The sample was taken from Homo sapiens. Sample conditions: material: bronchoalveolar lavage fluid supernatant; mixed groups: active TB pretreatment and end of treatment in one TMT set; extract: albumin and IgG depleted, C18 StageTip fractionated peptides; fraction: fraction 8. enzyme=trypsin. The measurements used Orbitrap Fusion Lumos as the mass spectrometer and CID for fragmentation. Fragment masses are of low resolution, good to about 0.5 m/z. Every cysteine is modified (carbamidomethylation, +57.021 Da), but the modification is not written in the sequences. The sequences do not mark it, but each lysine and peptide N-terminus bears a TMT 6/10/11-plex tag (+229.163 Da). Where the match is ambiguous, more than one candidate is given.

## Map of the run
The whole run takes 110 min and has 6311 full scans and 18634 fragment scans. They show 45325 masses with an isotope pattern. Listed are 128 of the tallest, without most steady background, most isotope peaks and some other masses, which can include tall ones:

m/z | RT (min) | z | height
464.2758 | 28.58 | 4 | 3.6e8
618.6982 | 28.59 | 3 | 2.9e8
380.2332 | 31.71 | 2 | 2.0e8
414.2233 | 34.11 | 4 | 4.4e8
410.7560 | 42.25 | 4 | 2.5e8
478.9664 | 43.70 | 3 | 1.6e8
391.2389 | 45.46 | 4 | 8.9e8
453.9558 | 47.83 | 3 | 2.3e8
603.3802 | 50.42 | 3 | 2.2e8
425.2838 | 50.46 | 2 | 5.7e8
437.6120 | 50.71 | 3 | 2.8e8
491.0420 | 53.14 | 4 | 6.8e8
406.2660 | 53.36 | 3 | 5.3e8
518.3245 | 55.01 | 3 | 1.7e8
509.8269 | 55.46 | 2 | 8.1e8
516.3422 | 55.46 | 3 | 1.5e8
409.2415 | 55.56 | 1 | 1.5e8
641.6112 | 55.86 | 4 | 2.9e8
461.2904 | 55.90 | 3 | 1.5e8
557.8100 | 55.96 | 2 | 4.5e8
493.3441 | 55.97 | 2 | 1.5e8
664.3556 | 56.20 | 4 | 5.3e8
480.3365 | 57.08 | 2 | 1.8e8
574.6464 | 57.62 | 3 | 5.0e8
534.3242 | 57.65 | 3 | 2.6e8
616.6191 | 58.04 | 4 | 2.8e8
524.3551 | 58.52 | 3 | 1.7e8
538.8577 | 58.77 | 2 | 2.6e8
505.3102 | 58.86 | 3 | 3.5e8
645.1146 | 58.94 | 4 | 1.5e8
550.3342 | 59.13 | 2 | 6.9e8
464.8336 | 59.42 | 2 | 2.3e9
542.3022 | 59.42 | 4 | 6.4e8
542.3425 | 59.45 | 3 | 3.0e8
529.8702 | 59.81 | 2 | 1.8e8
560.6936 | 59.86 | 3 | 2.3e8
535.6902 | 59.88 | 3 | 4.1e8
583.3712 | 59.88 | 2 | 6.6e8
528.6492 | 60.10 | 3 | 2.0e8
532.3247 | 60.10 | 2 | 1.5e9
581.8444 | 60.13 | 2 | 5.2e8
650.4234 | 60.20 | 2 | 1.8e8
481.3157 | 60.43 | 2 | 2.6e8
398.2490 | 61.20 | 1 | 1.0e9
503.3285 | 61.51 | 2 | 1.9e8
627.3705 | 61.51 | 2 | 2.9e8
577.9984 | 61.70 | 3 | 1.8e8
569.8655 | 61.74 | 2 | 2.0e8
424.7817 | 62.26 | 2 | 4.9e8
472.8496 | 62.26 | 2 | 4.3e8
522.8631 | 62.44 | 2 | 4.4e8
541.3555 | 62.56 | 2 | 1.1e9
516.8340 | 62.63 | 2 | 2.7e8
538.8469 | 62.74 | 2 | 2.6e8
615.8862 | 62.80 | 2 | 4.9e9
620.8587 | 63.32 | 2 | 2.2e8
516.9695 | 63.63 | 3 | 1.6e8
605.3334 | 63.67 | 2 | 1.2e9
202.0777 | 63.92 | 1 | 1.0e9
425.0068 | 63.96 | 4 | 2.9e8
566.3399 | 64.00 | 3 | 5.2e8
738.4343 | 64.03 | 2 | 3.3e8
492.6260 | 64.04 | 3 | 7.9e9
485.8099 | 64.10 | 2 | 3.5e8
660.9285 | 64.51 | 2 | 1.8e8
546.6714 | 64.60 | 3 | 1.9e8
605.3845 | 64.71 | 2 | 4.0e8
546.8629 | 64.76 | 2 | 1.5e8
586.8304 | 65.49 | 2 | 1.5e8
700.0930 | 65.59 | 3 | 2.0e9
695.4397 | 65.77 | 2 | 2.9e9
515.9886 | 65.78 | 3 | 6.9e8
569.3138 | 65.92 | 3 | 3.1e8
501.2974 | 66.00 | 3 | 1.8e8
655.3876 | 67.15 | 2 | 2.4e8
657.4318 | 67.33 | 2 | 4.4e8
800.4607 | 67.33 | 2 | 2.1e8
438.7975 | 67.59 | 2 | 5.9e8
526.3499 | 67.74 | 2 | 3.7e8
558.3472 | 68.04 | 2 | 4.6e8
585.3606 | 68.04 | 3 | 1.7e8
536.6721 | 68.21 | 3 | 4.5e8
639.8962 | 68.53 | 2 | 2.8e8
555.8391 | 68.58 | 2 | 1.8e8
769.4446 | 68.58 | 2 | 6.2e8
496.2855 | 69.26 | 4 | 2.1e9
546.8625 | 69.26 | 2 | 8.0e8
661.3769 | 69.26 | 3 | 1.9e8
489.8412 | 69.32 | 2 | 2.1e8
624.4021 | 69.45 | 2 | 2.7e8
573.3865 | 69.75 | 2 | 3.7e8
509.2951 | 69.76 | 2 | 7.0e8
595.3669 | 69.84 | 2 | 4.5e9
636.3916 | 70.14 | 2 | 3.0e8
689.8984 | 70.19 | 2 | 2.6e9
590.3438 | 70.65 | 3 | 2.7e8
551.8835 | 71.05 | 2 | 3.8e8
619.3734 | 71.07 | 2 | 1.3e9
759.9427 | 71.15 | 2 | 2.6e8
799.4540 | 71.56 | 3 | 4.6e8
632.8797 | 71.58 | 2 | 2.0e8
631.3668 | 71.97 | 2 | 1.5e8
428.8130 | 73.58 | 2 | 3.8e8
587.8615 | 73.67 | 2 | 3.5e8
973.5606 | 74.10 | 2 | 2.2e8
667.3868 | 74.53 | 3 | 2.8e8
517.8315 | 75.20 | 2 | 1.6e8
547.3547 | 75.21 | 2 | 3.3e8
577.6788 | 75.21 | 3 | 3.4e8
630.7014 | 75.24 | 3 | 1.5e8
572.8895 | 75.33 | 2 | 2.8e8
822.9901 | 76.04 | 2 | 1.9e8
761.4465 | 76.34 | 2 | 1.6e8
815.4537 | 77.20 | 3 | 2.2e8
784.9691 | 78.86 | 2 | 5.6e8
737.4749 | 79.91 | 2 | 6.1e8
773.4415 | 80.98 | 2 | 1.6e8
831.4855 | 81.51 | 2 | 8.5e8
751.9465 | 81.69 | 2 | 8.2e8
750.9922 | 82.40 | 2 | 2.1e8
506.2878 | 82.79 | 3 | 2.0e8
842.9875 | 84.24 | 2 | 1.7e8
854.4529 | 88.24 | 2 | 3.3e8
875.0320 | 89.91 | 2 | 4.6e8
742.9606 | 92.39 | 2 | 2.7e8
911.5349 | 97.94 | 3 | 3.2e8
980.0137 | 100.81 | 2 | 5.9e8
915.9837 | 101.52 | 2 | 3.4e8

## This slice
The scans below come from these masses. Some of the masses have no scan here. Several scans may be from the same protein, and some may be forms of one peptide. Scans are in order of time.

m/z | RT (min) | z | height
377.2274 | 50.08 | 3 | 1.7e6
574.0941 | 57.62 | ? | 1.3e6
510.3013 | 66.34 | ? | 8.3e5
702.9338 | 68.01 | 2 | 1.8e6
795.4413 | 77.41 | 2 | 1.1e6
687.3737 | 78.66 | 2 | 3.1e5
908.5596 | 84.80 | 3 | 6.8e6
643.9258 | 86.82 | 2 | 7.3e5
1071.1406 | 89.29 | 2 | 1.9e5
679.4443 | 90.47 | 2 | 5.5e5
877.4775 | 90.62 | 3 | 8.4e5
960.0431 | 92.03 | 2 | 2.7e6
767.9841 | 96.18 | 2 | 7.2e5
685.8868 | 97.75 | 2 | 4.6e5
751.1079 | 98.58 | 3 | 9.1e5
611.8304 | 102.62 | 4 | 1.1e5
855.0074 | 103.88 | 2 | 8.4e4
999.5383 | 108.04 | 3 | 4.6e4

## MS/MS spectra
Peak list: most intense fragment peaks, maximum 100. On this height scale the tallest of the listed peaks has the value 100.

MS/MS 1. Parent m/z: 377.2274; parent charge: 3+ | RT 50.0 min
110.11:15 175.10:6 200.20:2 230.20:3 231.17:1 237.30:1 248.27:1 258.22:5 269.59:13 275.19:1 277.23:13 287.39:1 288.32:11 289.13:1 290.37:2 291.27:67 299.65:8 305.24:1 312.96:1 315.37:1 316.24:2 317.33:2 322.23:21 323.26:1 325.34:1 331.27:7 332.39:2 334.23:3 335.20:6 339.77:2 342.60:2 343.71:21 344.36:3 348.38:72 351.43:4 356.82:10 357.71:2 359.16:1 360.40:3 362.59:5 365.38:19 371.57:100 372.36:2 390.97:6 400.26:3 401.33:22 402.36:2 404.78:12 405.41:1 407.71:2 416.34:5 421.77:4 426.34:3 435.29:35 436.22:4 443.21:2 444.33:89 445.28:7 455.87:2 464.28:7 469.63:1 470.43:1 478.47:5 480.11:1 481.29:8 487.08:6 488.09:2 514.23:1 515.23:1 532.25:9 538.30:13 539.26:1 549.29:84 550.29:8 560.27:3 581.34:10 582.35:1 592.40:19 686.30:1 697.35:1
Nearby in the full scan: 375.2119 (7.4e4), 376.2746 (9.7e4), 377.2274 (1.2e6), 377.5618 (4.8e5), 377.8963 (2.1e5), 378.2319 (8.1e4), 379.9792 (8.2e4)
Suggested sequence: TIHNLFR (near certain, 99%)
Matched peaks: 371.57 (precursor-H2O+++), 444.33 (b_2), 549.29 (y_4), 348.38 (b_4++), 291.27 (b_3++), 435.29 (y_3), 322.23 (y_2), 343.71 (y_5++), 110.11 (Imm-H), 404.78 (b_5++), 581.34 (b_3), 550.29 (y_4 iso1), 331.27 (b_1), 445.28 (b_2 iso1), 175.10 (y_1), 478.47 (b_6++), 416.34 (a_2), 436.22 (y_3 iso1), 426.34 (b_2-H2O), 400.26 (y_6++), 582.35 (b_3 iso1)

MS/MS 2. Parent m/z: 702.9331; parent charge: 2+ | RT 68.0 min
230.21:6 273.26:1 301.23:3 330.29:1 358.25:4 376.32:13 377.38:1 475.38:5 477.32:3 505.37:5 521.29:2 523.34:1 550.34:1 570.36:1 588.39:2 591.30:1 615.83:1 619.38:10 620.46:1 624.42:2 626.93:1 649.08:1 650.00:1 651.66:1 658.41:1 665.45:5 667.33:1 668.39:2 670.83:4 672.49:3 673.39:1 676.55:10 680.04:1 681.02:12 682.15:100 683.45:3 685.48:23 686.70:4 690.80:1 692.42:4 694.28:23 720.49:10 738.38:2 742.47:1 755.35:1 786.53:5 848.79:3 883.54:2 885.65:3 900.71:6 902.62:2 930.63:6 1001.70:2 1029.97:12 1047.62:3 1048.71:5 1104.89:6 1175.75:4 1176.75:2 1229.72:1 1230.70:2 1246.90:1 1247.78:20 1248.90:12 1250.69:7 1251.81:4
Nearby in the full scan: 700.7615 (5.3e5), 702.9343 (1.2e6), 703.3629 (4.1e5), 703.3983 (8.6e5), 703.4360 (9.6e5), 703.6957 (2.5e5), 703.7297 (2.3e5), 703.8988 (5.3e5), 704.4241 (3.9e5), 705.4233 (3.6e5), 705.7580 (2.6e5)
Suggested sequence: AGFNTPLVK (near certain, 99%)
Matched peaks: 685.48 (y_4), 694.28 (precursor-H2O++), 376.32 (y_1), 720.49 (b_5), 619.38 (b_4), 900.71 (y_6), 930.63 (b_7), 505.37 (b_3), 786.53 (y_5), 475.38 (y_2), 358.25 (b_2), 692.42 (a_5), 477.32 (a_3), 1047.62 (y_7), 301.23 (b_1), 883.54 (y_6-NH3), 377.38 (y_1 iso1), 620.46 (b_4 iso1)

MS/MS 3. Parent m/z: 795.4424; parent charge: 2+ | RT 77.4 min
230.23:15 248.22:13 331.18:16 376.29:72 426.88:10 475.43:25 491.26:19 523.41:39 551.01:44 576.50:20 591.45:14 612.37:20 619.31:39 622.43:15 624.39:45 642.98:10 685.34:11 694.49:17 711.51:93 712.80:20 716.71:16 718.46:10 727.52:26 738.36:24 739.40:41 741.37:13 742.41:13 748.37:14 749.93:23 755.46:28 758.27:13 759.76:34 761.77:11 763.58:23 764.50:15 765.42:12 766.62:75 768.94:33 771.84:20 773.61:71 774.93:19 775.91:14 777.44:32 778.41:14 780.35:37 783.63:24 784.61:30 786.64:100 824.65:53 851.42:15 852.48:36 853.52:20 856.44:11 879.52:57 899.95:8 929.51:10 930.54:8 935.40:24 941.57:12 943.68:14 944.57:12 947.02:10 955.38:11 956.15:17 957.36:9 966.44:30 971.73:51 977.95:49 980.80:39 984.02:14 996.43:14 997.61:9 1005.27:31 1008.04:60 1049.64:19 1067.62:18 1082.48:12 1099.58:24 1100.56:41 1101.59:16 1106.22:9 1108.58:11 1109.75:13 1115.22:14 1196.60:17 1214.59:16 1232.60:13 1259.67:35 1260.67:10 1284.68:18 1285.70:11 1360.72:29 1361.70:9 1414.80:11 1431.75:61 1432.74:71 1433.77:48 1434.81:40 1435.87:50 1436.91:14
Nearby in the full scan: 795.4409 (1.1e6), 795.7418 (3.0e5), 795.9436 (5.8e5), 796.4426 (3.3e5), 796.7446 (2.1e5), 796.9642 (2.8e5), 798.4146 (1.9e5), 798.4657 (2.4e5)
Suggested sequence: TCQFLSTFK (near certain, 99%)
Matched peaks: 786.64 (precursor-H2O++), 711.51 (y_4), 766.62 (b_4), 376.29 (y_1), 879.52 (b_5), 824.65 (y_5), 971.73 (y_6), 624.39 (y_3), 619.31 (b_3), 523.41 (y_2), 1259.67 (y_8), 966.44 (b_6), 1099.58 (y_7), 491.26 (b_2), 1049.64 (b_7-H2O), 1067.62 (b_7), 1196.60 (b_8-H2O), 694.49 (y_4-NH3), 331.18 (b_1), 1214.59 (b_8), 748.37 (b_4-H2O), 591.45 (a_3), 1260.67 (y_8 iso1)

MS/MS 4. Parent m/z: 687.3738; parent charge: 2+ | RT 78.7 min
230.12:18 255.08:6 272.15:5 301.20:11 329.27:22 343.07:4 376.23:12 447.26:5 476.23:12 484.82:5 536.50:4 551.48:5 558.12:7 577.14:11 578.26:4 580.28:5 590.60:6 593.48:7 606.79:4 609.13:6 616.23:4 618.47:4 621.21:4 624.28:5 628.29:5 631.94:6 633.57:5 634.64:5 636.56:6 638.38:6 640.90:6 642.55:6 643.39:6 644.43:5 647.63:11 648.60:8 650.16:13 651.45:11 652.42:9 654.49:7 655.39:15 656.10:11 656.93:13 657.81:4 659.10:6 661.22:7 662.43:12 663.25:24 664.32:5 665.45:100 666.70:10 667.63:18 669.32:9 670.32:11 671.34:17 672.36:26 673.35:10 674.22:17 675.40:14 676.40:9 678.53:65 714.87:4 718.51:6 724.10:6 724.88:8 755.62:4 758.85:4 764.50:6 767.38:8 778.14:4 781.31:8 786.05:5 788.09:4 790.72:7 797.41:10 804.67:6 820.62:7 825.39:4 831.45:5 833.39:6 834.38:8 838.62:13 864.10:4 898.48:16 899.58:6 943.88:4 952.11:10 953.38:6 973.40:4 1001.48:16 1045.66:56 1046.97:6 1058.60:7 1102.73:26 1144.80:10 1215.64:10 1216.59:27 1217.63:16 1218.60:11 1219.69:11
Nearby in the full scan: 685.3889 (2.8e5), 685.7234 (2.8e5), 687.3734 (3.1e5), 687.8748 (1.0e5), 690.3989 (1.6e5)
Suggested sequence: VFTFGGYTPR (near certain, 99%)
Matched peaks: 678.53 (precursor-H2O++), 1045.66 (y_9), 1102.73 (b_8), 329.27 (b_1), 898.48 (y_8), 1001.48 (b_7), 650.16 (y_6), 838.62 (b_6), 476.23 (b_2), 577.14 (b_3), 301.20 (a_1), 797.41 (y_7), 593.48 (y_5), 820.62 (b_6-H2O), 899.58 (y_8 iso1), 272.15 (y_2), 536.50 (y_4), 578.26 (b_3 iso1)

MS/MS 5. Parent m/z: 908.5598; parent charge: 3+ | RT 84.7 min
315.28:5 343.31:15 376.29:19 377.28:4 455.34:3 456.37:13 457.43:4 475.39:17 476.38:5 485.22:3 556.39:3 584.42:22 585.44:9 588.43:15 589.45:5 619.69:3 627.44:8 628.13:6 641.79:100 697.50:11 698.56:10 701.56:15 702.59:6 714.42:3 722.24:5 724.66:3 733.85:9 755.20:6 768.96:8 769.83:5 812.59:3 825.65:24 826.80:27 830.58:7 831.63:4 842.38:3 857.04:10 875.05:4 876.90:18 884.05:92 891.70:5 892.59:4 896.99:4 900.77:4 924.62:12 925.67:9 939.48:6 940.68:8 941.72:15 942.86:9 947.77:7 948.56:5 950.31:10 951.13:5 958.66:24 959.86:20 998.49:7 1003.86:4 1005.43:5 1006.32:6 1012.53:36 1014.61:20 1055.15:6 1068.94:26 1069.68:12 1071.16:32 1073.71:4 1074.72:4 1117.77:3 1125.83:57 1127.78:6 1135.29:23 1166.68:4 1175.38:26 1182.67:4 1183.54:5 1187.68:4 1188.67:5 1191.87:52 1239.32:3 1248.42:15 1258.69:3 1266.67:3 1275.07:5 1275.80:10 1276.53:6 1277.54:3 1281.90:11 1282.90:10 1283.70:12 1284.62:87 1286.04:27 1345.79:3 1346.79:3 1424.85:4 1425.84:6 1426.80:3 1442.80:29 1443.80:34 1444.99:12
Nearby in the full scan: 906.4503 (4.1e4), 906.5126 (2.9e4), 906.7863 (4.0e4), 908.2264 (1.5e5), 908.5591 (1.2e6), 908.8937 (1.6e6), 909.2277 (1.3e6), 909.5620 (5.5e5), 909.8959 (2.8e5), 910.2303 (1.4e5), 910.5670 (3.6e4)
Suggested sequence: ILQLQVKPSANDQELLVK (near certain, 99%)
Matched peaks: 641.79 (b_7++), 1012.53 (b_14++), 1442.80 (y_11), 1068.94 (b_15++), 825.65 (b_5), 958.66 (y_6), 584.42 (b_3), 376.29 (y_1), 475.39 (y_2), 588.43 (y_3), 701.56 (y_4), 343.31 (b_1), 456.37 (b_2), 924.62 (b_6), 697.50 (b_4), 1281.90 (b_7), 950.31 (y_13++), 1282.90 (b_7 iso1), 585.44 (b_3 iso1), 733.85 (b_9++), 925.67 (b_6 iso1), 940.68 (y_6-H2O), 830.58 (y_5), 947.77 (b_13++), 1425.84 (y_11-NH3), 702.59 (y_4 iso1), 315.28 (a_1), 476.38 (y_2 iso1), 589.45 (y_3 iso1), 1424.85 (y_11-H2O), 900.77 (y_12++), 1187.68 (y_8), 1073.71 (y_7), 831.63 (y_5 iso1), 377.28 (y_1 iso1), 1346.79 (y_10 iso1), 1345.79 (y_10), 1426.80 (y_11-NH3 iso1), 812.59 (y_5-H2O), 556.39 (a_3), 1258.69 (y_9)

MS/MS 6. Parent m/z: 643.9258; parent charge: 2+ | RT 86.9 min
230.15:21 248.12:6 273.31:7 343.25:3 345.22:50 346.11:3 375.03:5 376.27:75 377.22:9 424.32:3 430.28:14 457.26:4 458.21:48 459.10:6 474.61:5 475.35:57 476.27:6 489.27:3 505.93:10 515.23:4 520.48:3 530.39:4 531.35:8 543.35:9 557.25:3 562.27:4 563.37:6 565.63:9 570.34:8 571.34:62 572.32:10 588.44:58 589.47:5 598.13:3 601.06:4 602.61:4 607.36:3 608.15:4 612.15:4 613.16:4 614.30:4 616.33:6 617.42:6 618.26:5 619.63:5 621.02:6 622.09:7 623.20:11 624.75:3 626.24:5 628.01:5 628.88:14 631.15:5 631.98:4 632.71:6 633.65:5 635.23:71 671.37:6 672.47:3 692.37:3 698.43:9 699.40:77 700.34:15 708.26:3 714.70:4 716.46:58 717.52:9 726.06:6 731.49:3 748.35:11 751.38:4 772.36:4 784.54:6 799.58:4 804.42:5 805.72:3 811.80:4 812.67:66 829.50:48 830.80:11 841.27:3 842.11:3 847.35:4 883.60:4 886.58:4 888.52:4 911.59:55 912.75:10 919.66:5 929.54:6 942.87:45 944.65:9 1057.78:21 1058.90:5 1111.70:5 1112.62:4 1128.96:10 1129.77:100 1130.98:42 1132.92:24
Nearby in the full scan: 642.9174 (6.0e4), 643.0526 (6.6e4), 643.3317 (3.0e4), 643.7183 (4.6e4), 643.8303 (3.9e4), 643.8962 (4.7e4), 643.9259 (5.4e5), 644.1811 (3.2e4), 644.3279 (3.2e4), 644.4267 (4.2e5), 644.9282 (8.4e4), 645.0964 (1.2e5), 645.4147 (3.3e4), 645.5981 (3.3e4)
Suggested sequence: DLLQLVK (near certain, 99%)
Matched peaks: 699.40 (b_4), 376.27 (y_1), 635.23 (precursor-H2O++), 571.34 (b_3), 588.44 (y_3), 716.46 (y_4), 475.35 (y_2), 911.59 (b_6), 345.22 (b_1), 829.50 (y_5), 458.21 (b_2), 700.34 (b_4 iso1), 430.28 (a_2), 912.75 (b_6 iso1), 572.32 (b_3 iso1), 543.35 (a_3), 377.22 (y_1 iso1), 717.52 (y_4 iso1), 698.43 (y_4-H2O), 570.34 (y_3-H2O), 476.27 (y_2 iso1), 784.54 (a_5), 459.10 (b_2 iso1), 589.47 (y_3 iso1), 883.60 (a_6)

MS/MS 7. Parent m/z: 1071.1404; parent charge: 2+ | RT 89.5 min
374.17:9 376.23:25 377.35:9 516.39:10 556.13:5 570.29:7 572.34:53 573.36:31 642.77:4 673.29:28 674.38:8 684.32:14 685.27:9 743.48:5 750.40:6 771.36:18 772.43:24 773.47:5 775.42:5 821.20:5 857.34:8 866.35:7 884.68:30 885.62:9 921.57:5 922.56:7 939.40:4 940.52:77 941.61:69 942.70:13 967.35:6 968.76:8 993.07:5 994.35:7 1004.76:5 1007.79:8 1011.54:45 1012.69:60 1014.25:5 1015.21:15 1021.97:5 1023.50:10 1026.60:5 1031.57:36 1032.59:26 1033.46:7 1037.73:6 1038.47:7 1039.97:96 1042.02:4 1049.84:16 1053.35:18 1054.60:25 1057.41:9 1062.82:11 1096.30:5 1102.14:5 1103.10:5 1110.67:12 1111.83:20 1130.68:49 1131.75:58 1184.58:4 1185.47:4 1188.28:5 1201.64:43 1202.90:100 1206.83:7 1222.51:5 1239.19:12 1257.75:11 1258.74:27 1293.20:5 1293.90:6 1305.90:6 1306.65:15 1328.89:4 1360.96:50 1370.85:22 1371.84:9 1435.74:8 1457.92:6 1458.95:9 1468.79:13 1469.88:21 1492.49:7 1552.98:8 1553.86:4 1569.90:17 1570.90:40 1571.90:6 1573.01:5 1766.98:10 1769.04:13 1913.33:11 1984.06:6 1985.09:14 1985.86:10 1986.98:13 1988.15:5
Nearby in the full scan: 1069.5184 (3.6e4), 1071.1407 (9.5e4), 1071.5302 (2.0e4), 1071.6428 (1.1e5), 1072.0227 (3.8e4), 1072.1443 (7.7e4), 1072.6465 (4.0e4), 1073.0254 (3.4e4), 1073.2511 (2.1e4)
Suggested sequence: GSPVNSLFVAPAVTPVK (near certain, 99%)
Matched peaks: 940.52 (y_7), 572.34 (y_3), 1130.68 (b_9), 1011.54 (y_8), 1201.64 (b_10), 1031.57 (b_8), 884.68 (y_15++), 673.29 (y_4), 1032.59 (b_8 iso1), 376.23 (y_1), 772.43 (y_5), 1370.85 (y_11), 771.36 (b_6), 1569.90 (b_14), 684.32 (b_5), 1468.79 (b_13), 1110.67 (y_9), 1257.75 (y_10), 374.17 (b_2), 377.35 (y_1 iso1), 1371.84 (y_11 iso1), 674.38 (y_4 iso1), 922.56 (y_7-H2O), 570.29 (b_4), 866.35 (b_7-H2O), 1457.92 (y_12), 743.48 (a_6), 773.47 (y_5 iso1), 1184.58 (b_10-NH3)

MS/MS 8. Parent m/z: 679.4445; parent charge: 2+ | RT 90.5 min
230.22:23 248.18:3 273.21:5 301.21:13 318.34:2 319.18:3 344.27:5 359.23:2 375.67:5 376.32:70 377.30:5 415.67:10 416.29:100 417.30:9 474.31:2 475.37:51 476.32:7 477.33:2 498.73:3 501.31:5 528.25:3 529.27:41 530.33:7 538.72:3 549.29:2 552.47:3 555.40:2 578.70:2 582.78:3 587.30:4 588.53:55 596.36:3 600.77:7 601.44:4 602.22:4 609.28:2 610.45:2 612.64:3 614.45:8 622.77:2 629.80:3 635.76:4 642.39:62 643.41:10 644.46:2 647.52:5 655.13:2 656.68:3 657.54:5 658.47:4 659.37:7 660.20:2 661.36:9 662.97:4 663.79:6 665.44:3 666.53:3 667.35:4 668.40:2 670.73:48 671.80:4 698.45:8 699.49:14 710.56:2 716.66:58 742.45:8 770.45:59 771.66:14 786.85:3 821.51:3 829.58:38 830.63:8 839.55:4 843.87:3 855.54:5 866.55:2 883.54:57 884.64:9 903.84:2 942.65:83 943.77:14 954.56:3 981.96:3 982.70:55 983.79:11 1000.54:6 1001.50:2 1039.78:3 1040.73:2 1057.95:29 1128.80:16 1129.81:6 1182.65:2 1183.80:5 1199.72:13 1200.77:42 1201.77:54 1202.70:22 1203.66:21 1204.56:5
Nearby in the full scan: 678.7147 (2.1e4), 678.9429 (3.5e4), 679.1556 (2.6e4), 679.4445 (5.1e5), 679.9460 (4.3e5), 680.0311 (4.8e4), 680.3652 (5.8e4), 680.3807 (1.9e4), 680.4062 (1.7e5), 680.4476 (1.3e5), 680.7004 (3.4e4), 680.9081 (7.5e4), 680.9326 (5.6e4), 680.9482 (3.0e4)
Against scan 6, the neutral mass is about 71.04 Da heavier. The peaks in common include that scan's y_1, y_2, y_3, y_4 and y_5. Moved by the same mass: that scan's b_1 to 416.29 (b_2 here), b_2 to 529.27 (b_3 here), b_3 to 642.39 (b_4 here), b_4 to 770.45 (b_5 here), b_6 to 982.70 (b_7 here).
Suggested sequence: ADLLQLVK (near certain, 99%)
Matched peaks: 416.29 (b_2), 942.65 (y_6), 376.32 (y_1), 642.39 (b_4), 770.45 (b_5), 716.66 (y_4), 883.54 (b_6), 588.53 (y_3), 982.70 (b_7), 475.37 (y_2), 670.73 (precursor-H2O++), 529.27 (b_3), 829.58 (y_5), 943.77 (y_6 iso1), 699.49 (y_4-NH3), 301.21 (b_1), 983.79 (b_7 iso1), 415.67 (y_5++), 643.41 (b_4 iso1), 417.30 (b_2 iso1), 884.64 (b_6 iso1), 830.63 (y_5 iso1), 698.45 (y_4-H2O), 614.45 (a_4), 742.45 (a_5), 530.33 (b_3 iso1), 476.32 (y_2 iso1), 855.54 (a_6), 273.21 (a_1), 377.30 (y_1 iso1), 501.31 (a_3), 1039.78 (y_7-H2O), 866.55 (b_6-NH3)

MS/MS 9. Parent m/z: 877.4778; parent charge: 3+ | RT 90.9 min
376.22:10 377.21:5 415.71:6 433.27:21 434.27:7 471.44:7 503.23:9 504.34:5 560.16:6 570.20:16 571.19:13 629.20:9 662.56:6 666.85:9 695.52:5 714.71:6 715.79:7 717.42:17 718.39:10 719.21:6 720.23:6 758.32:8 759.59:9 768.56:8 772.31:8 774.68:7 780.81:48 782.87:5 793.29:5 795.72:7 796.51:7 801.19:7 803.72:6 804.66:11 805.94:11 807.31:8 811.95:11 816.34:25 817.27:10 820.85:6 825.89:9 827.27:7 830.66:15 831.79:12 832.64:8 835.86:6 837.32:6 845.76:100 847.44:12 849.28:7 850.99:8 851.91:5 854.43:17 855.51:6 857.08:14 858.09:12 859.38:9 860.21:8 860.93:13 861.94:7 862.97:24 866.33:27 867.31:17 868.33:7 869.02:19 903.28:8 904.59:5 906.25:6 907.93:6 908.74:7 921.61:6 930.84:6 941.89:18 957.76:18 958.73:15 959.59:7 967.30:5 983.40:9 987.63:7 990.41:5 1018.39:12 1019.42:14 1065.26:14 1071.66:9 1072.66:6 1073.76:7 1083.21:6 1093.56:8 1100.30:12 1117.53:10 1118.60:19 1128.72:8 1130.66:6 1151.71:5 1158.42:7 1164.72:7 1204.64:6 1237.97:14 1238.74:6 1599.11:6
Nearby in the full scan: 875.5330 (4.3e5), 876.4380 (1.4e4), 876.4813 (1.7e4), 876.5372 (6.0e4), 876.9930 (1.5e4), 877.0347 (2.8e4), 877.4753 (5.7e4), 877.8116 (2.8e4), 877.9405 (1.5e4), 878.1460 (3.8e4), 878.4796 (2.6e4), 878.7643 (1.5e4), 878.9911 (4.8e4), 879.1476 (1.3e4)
Suggested sequence: SVSPTDSDVSAGNILQLFHGK (near certain, 99%)
Matched peaks: 780.81 (b_14++), 816.34 (b_6), 433.27 (y_2), 957.76 (b_17++), 717.42 (y_4), 570.20 (y_3), 830.66 (y_5), 1018.39 (b_8), 817.27 (b_6 iso1), 376.22 (y_1), 1117.53 (b_9), 718.39 (y_4 iso1), 503.23 (b_3), 666.85 (b_12++), 1071.66 (y_7), 807.31 (y_13++), 772.31 (y_20+++), 434.27 (y_2 iso1), 907.93 (y_15++), 1072.66 (y_7 iso1), 1204.64 (b_10)

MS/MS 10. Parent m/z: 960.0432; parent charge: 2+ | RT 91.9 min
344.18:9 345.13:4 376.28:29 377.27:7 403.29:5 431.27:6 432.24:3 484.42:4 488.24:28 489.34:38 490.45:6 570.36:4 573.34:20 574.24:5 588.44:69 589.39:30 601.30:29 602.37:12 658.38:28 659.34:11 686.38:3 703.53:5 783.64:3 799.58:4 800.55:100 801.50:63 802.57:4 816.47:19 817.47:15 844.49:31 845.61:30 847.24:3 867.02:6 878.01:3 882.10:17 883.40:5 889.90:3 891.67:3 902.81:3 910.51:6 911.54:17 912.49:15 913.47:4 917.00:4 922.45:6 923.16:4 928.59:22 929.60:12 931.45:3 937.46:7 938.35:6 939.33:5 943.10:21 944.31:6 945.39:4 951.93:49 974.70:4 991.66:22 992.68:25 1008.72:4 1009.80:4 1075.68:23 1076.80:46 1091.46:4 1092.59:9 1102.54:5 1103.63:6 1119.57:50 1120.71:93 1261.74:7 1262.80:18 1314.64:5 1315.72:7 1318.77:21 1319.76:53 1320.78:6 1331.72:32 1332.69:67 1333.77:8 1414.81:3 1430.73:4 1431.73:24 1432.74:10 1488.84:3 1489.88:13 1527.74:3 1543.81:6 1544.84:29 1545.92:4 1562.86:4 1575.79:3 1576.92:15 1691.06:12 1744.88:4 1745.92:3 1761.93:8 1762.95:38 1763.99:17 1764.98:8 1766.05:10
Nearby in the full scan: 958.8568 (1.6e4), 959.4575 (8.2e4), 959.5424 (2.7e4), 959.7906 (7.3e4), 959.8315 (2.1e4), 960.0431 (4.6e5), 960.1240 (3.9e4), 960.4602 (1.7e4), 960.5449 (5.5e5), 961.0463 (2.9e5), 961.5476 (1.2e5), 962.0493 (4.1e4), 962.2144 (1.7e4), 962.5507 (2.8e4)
Suggested sequence: NSGIGWFQPDVLK (near certain, 99%)
Matched peaks: 800.55 (y_5), 588.44 (y_3), 801.50 (y_5 iso1), 1119.57 (b_8), 951.93 (precursor-NH3++), 489.34 (y_2), 1331.72 (b_10), 844.49 (b_6), 589.39 (y_3 iso1), 601.30 (b_4), 376.28 (y_1), 658.38 (b_5), 488.24 (b_3), 1431.73 (y_10), 1075.68 (y_7), 991.66 (b_7), 928.59 (y_6), 1318.77 (y_9), 573.34 (a_4), 816.47 (a_6), 911.54 (y_6-NH3), 929.60 (y_6 iso1), 602.37 (b_4 iso1), 659.34 (b_5 iso1), 1432.74 (y_10 iso1), 344.18 (b_1), 1261.74 (y_8), 377.27 (y_1 iso1), 490.45 (y_2 iso1), 910.51 (y_6-H2O), 1543.81 (b_12), 431.27 (b_2), 1102.54 (b_8-NH3), 703.53 (y_4), 1314.64 (b_10-NH3), 403.29 (a_2), 570.36 (y_3-H2O), 1430.73 (b_11), 1575.79 (y_12), 1414.81 (y_10-NH3), 1488.84 (y_11), 686.38 (y_4-NH3)

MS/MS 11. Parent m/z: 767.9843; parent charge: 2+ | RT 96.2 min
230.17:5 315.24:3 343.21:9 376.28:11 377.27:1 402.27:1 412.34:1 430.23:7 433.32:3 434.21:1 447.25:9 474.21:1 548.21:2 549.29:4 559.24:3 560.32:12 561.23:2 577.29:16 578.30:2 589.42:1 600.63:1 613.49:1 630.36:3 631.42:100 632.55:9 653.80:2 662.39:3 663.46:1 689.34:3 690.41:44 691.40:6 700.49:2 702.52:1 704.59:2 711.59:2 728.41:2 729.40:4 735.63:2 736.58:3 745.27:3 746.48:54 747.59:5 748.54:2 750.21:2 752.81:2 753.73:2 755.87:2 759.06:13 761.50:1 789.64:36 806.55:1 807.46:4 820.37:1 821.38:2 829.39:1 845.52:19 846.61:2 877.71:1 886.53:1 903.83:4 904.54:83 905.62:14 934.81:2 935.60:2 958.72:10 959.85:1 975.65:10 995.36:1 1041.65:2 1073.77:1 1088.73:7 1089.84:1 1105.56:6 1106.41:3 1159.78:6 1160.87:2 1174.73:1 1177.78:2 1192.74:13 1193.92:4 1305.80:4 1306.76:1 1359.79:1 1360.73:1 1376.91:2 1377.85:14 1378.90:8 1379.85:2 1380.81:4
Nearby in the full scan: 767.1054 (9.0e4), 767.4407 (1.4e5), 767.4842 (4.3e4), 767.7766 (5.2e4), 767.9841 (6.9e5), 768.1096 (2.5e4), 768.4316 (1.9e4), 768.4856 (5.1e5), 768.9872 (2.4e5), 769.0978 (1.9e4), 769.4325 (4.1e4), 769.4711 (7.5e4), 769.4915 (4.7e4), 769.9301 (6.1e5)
Suggested sequence: LSFLVN(deam)ALAK (near certain, 99%)
Matched peaks: 631.42 (y_4), 904.54 (b_6), 746.48 (y_5), 690.41 (b_4), 789.64 (b_5), 845.52 (y_6), 577.29 (b_3), 905.62 (b_6 iso1), 759.06 (precursor-H2O++), 1192.74 (y_9), 560.32 (y_3), 376.28 (y_1), 975.65 (b_7), 958.72 (y_7), 343.21 (b_1), 632.55 (y_4 iso1), 447.25 (y_2), 1105.56 (y_8), 1159.78 (b_9), 691.40 (b_4 iso1), 747.59 (y_5 iso1), 549.29 (a_3), 1193.92 (y_9 iso1), 729.40 (y_5-NH3), 315.24 (a_1), 662.39 (a_4), 559.24 (b_3-H2O), 1106.41 (y_8 iso1), 846.61 (y_6 iso1), 578.30 (b_3 iso1), 561.23 (y_3 iso1), 1160.87 (b_9 iso1), 959.85 (y_7 iso1), 377.27 (y_1 iso1)

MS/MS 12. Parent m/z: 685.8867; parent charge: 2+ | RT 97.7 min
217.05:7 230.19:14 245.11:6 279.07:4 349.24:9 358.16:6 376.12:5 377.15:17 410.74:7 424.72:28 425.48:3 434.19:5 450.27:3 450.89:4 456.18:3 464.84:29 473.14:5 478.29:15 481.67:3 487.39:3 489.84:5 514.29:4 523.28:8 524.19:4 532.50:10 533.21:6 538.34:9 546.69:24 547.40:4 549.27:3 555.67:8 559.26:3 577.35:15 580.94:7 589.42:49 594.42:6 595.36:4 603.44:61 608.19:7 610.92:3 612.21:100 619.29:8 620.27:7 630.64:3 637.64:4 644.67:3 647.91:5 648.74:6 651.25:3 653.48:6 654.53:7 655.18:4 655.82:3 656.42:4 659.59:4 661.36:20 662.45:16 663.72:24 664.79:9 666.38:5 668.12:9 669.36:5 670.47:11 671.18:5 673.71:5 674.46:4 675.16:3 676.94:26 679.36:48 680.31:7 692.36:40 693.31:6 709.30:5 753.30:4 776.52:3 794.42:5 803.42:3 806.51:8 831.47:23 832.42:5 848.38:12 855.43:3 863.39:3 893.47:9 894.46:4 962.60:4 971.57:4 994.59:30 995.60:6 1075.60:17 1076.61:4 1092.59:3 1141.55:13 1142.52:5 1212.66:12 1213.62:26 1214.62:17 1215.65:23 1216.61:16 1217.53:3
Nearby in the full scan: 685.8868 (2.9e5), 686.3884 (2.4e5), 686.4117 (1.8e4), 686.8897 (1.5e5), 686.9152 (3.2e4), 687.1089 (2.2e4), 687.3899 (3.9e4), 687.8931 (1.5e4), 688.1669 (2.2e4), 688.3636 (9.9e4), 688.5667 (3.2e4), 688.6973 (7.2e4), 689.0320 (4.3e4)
Suggested sequence: FTVDRPFLF (near certain, 99%)
Matched peaks: 603.44 (b_8++), 679.36 (y_5), 692.36 (b_4), 994.59 (y_8), 424.72 (b_5++), 676.94 (precursor-H2O++), 831.47 (b_5-NH3), 661.36 (y_5-H2O), 377.15 (b_1), 1075.60 (b_7-NH3), 478.29 (b_2), 577.35 (b_3), 848.38 (b_5), 349.24 (a_1), 893.47 (y_7), 523.28 (y_4), 680.31 (y_5 iso1), 995.60 (y_8 iso1), 693.31 (b_4 iso1), 794.42 (y_6), 832.42 (b_5-NH3 iso1), 279.07 (y_2), 894.46 (y_7 iso1), 1076.61 (b_7-NH3 iso1), 549.27 (a_3), 559.26 (b_3-H2O), 450.27 (a_2), 1092.59 (b_7)

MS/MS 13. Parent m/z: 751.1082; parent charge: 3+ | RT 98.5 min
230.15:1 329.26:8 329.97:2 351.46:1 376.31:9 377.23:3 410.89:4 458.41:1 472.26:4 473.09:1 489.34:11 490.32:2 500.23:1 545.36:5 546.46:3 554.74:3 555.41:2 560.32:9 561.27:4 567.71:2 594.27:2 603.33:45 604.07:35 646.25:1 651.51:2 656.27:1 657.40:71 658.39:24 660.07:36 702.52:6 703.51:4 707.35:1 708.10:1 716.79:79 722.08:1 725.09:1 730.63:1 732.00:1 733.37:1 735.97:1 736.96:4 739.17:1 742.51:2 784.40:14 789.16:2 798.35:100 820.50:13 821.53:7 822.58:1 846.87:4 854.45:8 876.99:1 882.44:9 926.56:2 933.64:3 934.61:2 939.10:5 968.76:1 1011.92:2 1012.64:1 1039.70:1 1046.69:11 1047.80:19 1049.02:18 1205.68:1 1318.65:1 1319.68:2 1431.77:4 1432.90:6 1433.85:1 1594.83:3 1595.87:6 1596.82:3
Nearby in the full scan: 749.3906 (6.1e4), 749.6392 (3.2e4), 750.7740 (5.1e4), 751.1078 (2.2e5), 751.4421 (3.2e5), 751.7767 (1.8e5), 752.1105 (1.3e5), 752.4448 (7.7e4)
Suggested sequence: SIDRLEFDLLYPAIK (near certain, 99%)
Matched peaks: 798.35 (b_11++), 716.79 (b_10++), 657.40 (y_4), 603.33 (b_8++), 660.07 (b_9++), 658.39 (y_4 iso1), 820.50 (y_5), 489.34 (y_2), 1046.69 (y_7), 560.32 (y_3), 882.44 (b_13++), 376.31 (y_1), 329.26 (y_4++), 854.45 (y_12++), 821.53 (y_5 iso1), 545.36 (b_3), 1431.77 (b_10), 410.89 (y_5++), 561.27 (y_3 iso1), 1594.83 (b_11), 933.64 (y_6), 377.23 (y_1 iso1), 490.32 (y_2 iso1), 934.61 (y_6 iso1)

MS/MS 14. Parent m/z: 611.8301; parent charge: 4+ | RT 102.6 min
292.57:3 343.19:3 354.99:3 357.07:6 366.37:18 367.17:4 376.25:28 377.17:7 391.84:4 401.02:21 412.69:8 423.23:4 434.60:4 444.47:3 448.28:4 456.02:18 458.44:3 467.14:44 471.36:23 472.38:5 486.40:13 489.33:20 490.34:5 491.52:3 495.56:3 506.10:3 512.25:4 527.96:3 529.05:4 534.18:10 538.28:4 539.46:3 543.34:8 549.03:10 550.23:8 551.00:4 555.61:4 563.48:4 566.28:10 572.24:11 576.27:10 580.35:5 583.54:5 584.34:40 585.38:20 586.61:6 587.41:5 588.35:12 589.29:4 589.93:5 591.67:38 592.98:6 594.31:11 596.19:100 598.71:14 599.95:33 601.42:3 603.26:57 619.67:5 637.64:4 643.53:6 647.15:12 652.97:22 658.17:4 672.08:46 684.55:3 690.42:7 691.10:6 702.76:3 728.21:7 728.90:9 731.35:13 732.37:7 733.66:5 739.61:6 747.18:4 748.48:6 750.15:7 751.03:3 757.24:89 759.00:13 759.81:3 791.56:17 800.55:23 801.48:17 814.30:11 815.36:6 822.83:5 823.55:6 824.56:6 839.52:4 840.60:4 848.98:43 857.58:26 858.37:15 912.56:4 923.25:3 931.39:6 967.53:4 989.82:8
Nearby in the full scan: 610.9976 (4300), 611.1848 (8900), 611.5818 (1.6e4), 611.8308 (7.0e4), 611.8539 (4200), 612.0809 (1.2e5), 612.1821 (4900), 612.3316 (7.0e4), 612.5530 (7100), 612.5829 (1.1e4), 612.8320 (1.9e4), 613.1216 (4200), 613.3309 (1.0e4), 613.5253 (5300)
Against scan 10, the neutral mass is about 525.22 Da heavier. Recurring here: that scan's y_1, y_2 and y_3.
Suggested sequence: IQLM(ox)NSGIGWFQPDVLK + an aluminium ion in place of three protons (+23.958 Da) (site open) (very likely, 90%)
Matched peaks: 757.24 (y_11++), 672.08 (y_9++), 584.34 (b_3), 376.25 (y_1), 857.58 (y_13++), 471.36 (b_2 or y_2-H2O), 800.55 (y_12++), 585.38 (b_3 iso1), 489.33 (y_2), 366.37 (b_4++), 791.56 (y_12-H2O++), 731.35 (b_4), 588.35 (y_3), 566.28 (b_3-H2O), 732.37 (b_4 iso1), 377.17 (y_1 iso1), 490.34 (y_2 iso1), 589.29 (y_3 iso1), 343.19 (b_1)

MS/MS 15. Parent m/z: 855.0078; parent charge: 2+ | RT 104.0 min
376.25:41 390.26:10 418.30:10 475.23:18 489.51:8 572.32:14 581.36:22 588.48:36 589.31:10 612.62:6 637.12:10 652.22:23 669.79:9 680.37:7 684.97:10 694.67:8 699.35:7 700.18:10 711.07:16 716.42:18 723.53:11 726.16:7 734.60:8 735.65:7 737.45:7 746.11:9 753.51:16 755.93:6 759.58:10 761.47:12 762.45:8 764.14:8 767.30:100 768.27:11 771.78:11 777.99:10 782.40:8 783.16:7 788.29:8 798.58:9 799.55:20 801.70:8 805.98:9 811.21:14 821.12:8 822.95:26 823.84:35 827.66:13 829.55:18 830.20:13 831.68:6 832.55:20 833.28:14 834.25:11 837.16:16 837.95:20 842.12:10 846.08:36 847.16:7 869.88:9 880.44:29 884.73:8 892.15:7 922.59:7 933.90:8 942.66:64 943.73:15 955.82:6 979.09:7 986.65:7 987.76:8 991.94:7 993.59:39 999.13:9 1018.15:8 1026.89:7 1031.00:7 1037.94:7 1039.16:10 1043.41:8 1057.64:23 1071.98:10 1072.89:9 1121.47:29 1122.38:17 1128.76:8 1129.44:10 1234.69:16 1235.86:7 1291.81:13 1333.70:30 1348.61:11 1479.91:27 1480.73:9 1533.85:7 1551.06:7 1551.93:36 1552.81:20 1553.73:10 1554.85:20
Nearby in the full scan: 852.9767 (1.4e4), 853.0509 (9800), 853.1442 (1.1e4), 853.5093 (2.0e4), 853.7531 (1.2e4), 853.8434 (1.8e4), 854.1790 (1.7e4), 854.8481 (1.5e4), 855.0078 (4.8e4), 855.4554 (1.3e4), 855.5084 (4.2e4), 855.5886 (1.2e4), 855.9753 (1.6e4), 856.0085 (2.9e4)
Relative to scan 8, the neutral mass is about 351.13 Da heavier. Recurring here: scan 8's y_1, y_2, y_3, y_4, y_5 and y_6. Shifted by that mass: that scan's b_1 to 652.22 (b_4 here), b_2 to 767.30 (b_5 here), b_3 to 880.44 (b_6 here), b_4 to 993.59 (b_7 here), b_5 to 1121.47 (b_8 here).
Suggested sequence: GMYADLLQLVK (near certain, 99%)
Matched peaks: 767.30 (b_5), 942.66 (y_6), 376.25 (y_1), 993.59 (b_7), 588.48 (y_3), 846.08 (precursor-H2O++), 1333.70 (b_10), 880.44 (b_6), 1121.47 (b_8), 1057.64 (y_7), 652.22 (b_4), 581.36 (b_3), 829.55 (y_5), 716.42 (y_4), 475.23 (y_2), 1122.38 (b_8 iso1), 1234.69 (b_9), 943.73 (y_6 iso1), 1291.81 (y_9), 768.27 (b_5 iso1), 418.30 (b_2), 390.26 (a_2), 589.31 (y_3 iso1), 1128.76 (y_8), 1235.86 (b_9 iso1), 699.35 (y_4-NH3)

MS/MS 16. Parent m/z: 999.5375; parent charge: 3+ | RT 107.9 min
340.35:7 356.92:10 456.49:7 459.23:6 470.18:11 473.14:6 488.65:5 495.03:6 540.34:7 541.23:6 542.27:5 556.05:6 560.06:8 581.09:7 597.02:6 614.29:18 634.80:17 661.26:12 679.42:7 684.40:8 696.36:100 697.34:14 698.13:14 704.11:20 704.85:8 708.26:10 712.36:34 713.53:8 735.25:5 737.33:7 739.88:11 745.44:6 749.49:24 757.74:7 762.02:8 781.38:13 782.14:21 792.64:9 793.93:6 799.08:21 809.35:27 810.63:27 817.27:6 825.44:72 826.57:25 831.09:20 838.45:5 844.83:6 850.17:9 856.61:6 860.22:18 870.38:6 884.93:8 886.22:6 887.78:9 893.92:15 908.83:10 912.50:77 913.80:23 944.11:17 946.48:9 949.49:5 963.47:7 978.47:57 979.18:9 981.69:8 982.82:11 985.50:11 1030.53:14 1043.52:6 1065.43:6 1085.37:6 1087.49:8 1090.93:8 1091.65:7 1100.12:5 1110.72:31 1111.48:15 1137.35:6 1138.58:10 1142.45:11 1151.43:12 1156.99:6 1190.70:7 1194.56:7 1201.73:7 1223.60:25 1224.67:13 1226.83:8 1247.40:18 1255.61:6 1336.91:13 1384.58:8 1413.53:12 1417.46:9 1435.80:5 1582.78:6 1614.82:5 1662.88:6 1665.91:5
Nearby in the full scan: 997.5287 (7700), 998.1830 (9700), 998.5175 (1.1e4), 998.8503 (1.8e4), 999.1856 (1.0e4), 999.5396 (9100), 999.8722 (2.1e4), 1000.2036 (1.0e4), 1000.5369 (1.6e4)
Suggested sequence: AAVAAVLSPEEFM(ox)VLLDSVLPESAHR (near certain, 99%)
Matched peaks: 696.36 (y_6), 912.50 (b_8), 825.44 (b_7), 978.47 (y_9-NH3), 712.36 (b_6), 809.35 (y_7), 826.57 (b_7 iso1), 1223.60 (y_11), 831.09 (b_14++), 944.11 (b_16++), 697.34 (y_6 iso1), 1224.67 (y_11 iso1), 781.38 (b_13++), 1151.43 (b_20++), 985.50 (y_17-H2O++), 470.18 (y_4), 1138.58 (b_10), 887.78 (b_15++), 684.40 (a_6), 713.53 (b_6 iso1), 1190.70 (b_21-H2O++), 1582.78 (y_14), 1435.80 (y_13)

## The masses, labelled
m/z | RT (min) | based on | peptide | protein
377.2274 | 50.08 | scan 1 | TIHNLFR | SERPIND1
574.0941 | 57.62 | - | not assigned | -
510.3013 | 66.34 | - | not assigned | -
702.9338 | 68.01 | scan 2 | AGFNTPLVK | BPIFB1
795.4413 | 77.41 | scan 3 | TCQFLSTFK | SERPINB9
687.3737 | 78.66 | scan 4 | VFTFGGYTPR | ALPL
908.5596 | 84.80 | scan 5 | ILQLQVKPSANDQELLVK | BPIFB1
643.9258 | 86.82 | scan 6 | DLLQLVK | BPIFB1 (or a close relative)
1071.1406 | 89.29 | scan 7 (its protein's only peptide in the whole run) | GSPVNSLFVAPAVTPVK | SMPDL3A (rests on one peptide)
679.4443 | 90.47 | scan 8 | ADLLQLVK | BPIFB1
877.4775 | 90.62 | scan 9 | SVSPTDSDVSAGNILQLFHGK | SERPIND1
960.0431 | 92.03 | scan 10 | NSGIGWFQPDVLK | BPIFB1
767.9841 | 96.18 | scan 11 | LSFLVN(deam)ALAK | BPIFB1
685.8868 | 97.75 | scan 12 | FTVDRPFLF | SERPIND1
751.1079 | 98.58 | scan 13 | SIDRLEFDLLYPAIK | BPIFB1
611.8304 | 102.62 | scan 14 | IQLM(ox)NSGIGWFQPDVLK plus an aluminium ion in place of three protons (+23.958 Da), site not determined | BPIFB1
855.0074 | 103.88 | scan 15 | GMYADLLQLVK | BPIFB1
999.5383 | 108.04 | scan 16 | AAVAAVLSPEEFM(ox)VLLDSVLPESAHR | BPIFB1

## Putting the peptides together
- Scans 1, 9 and 12: 3 peptides of Heparin cofactor 2 (SERPIND1, P05546). These scans cover residues 100-120, 197-203 and 469-477 of its 499 residues.
- Scans 2, 5, 6, 8, 10, 11, 13, 14, 15 and 16: 10 peptides of BPI fold-containing family B member 1 (BPIFB1, Q8TDL5). These scans cover residues 94-111, 118-126, 173-182, 210-220, 226-240, 291-316 and 407-423 of its 484 residues. 1 of the peptides could also come from a close relative.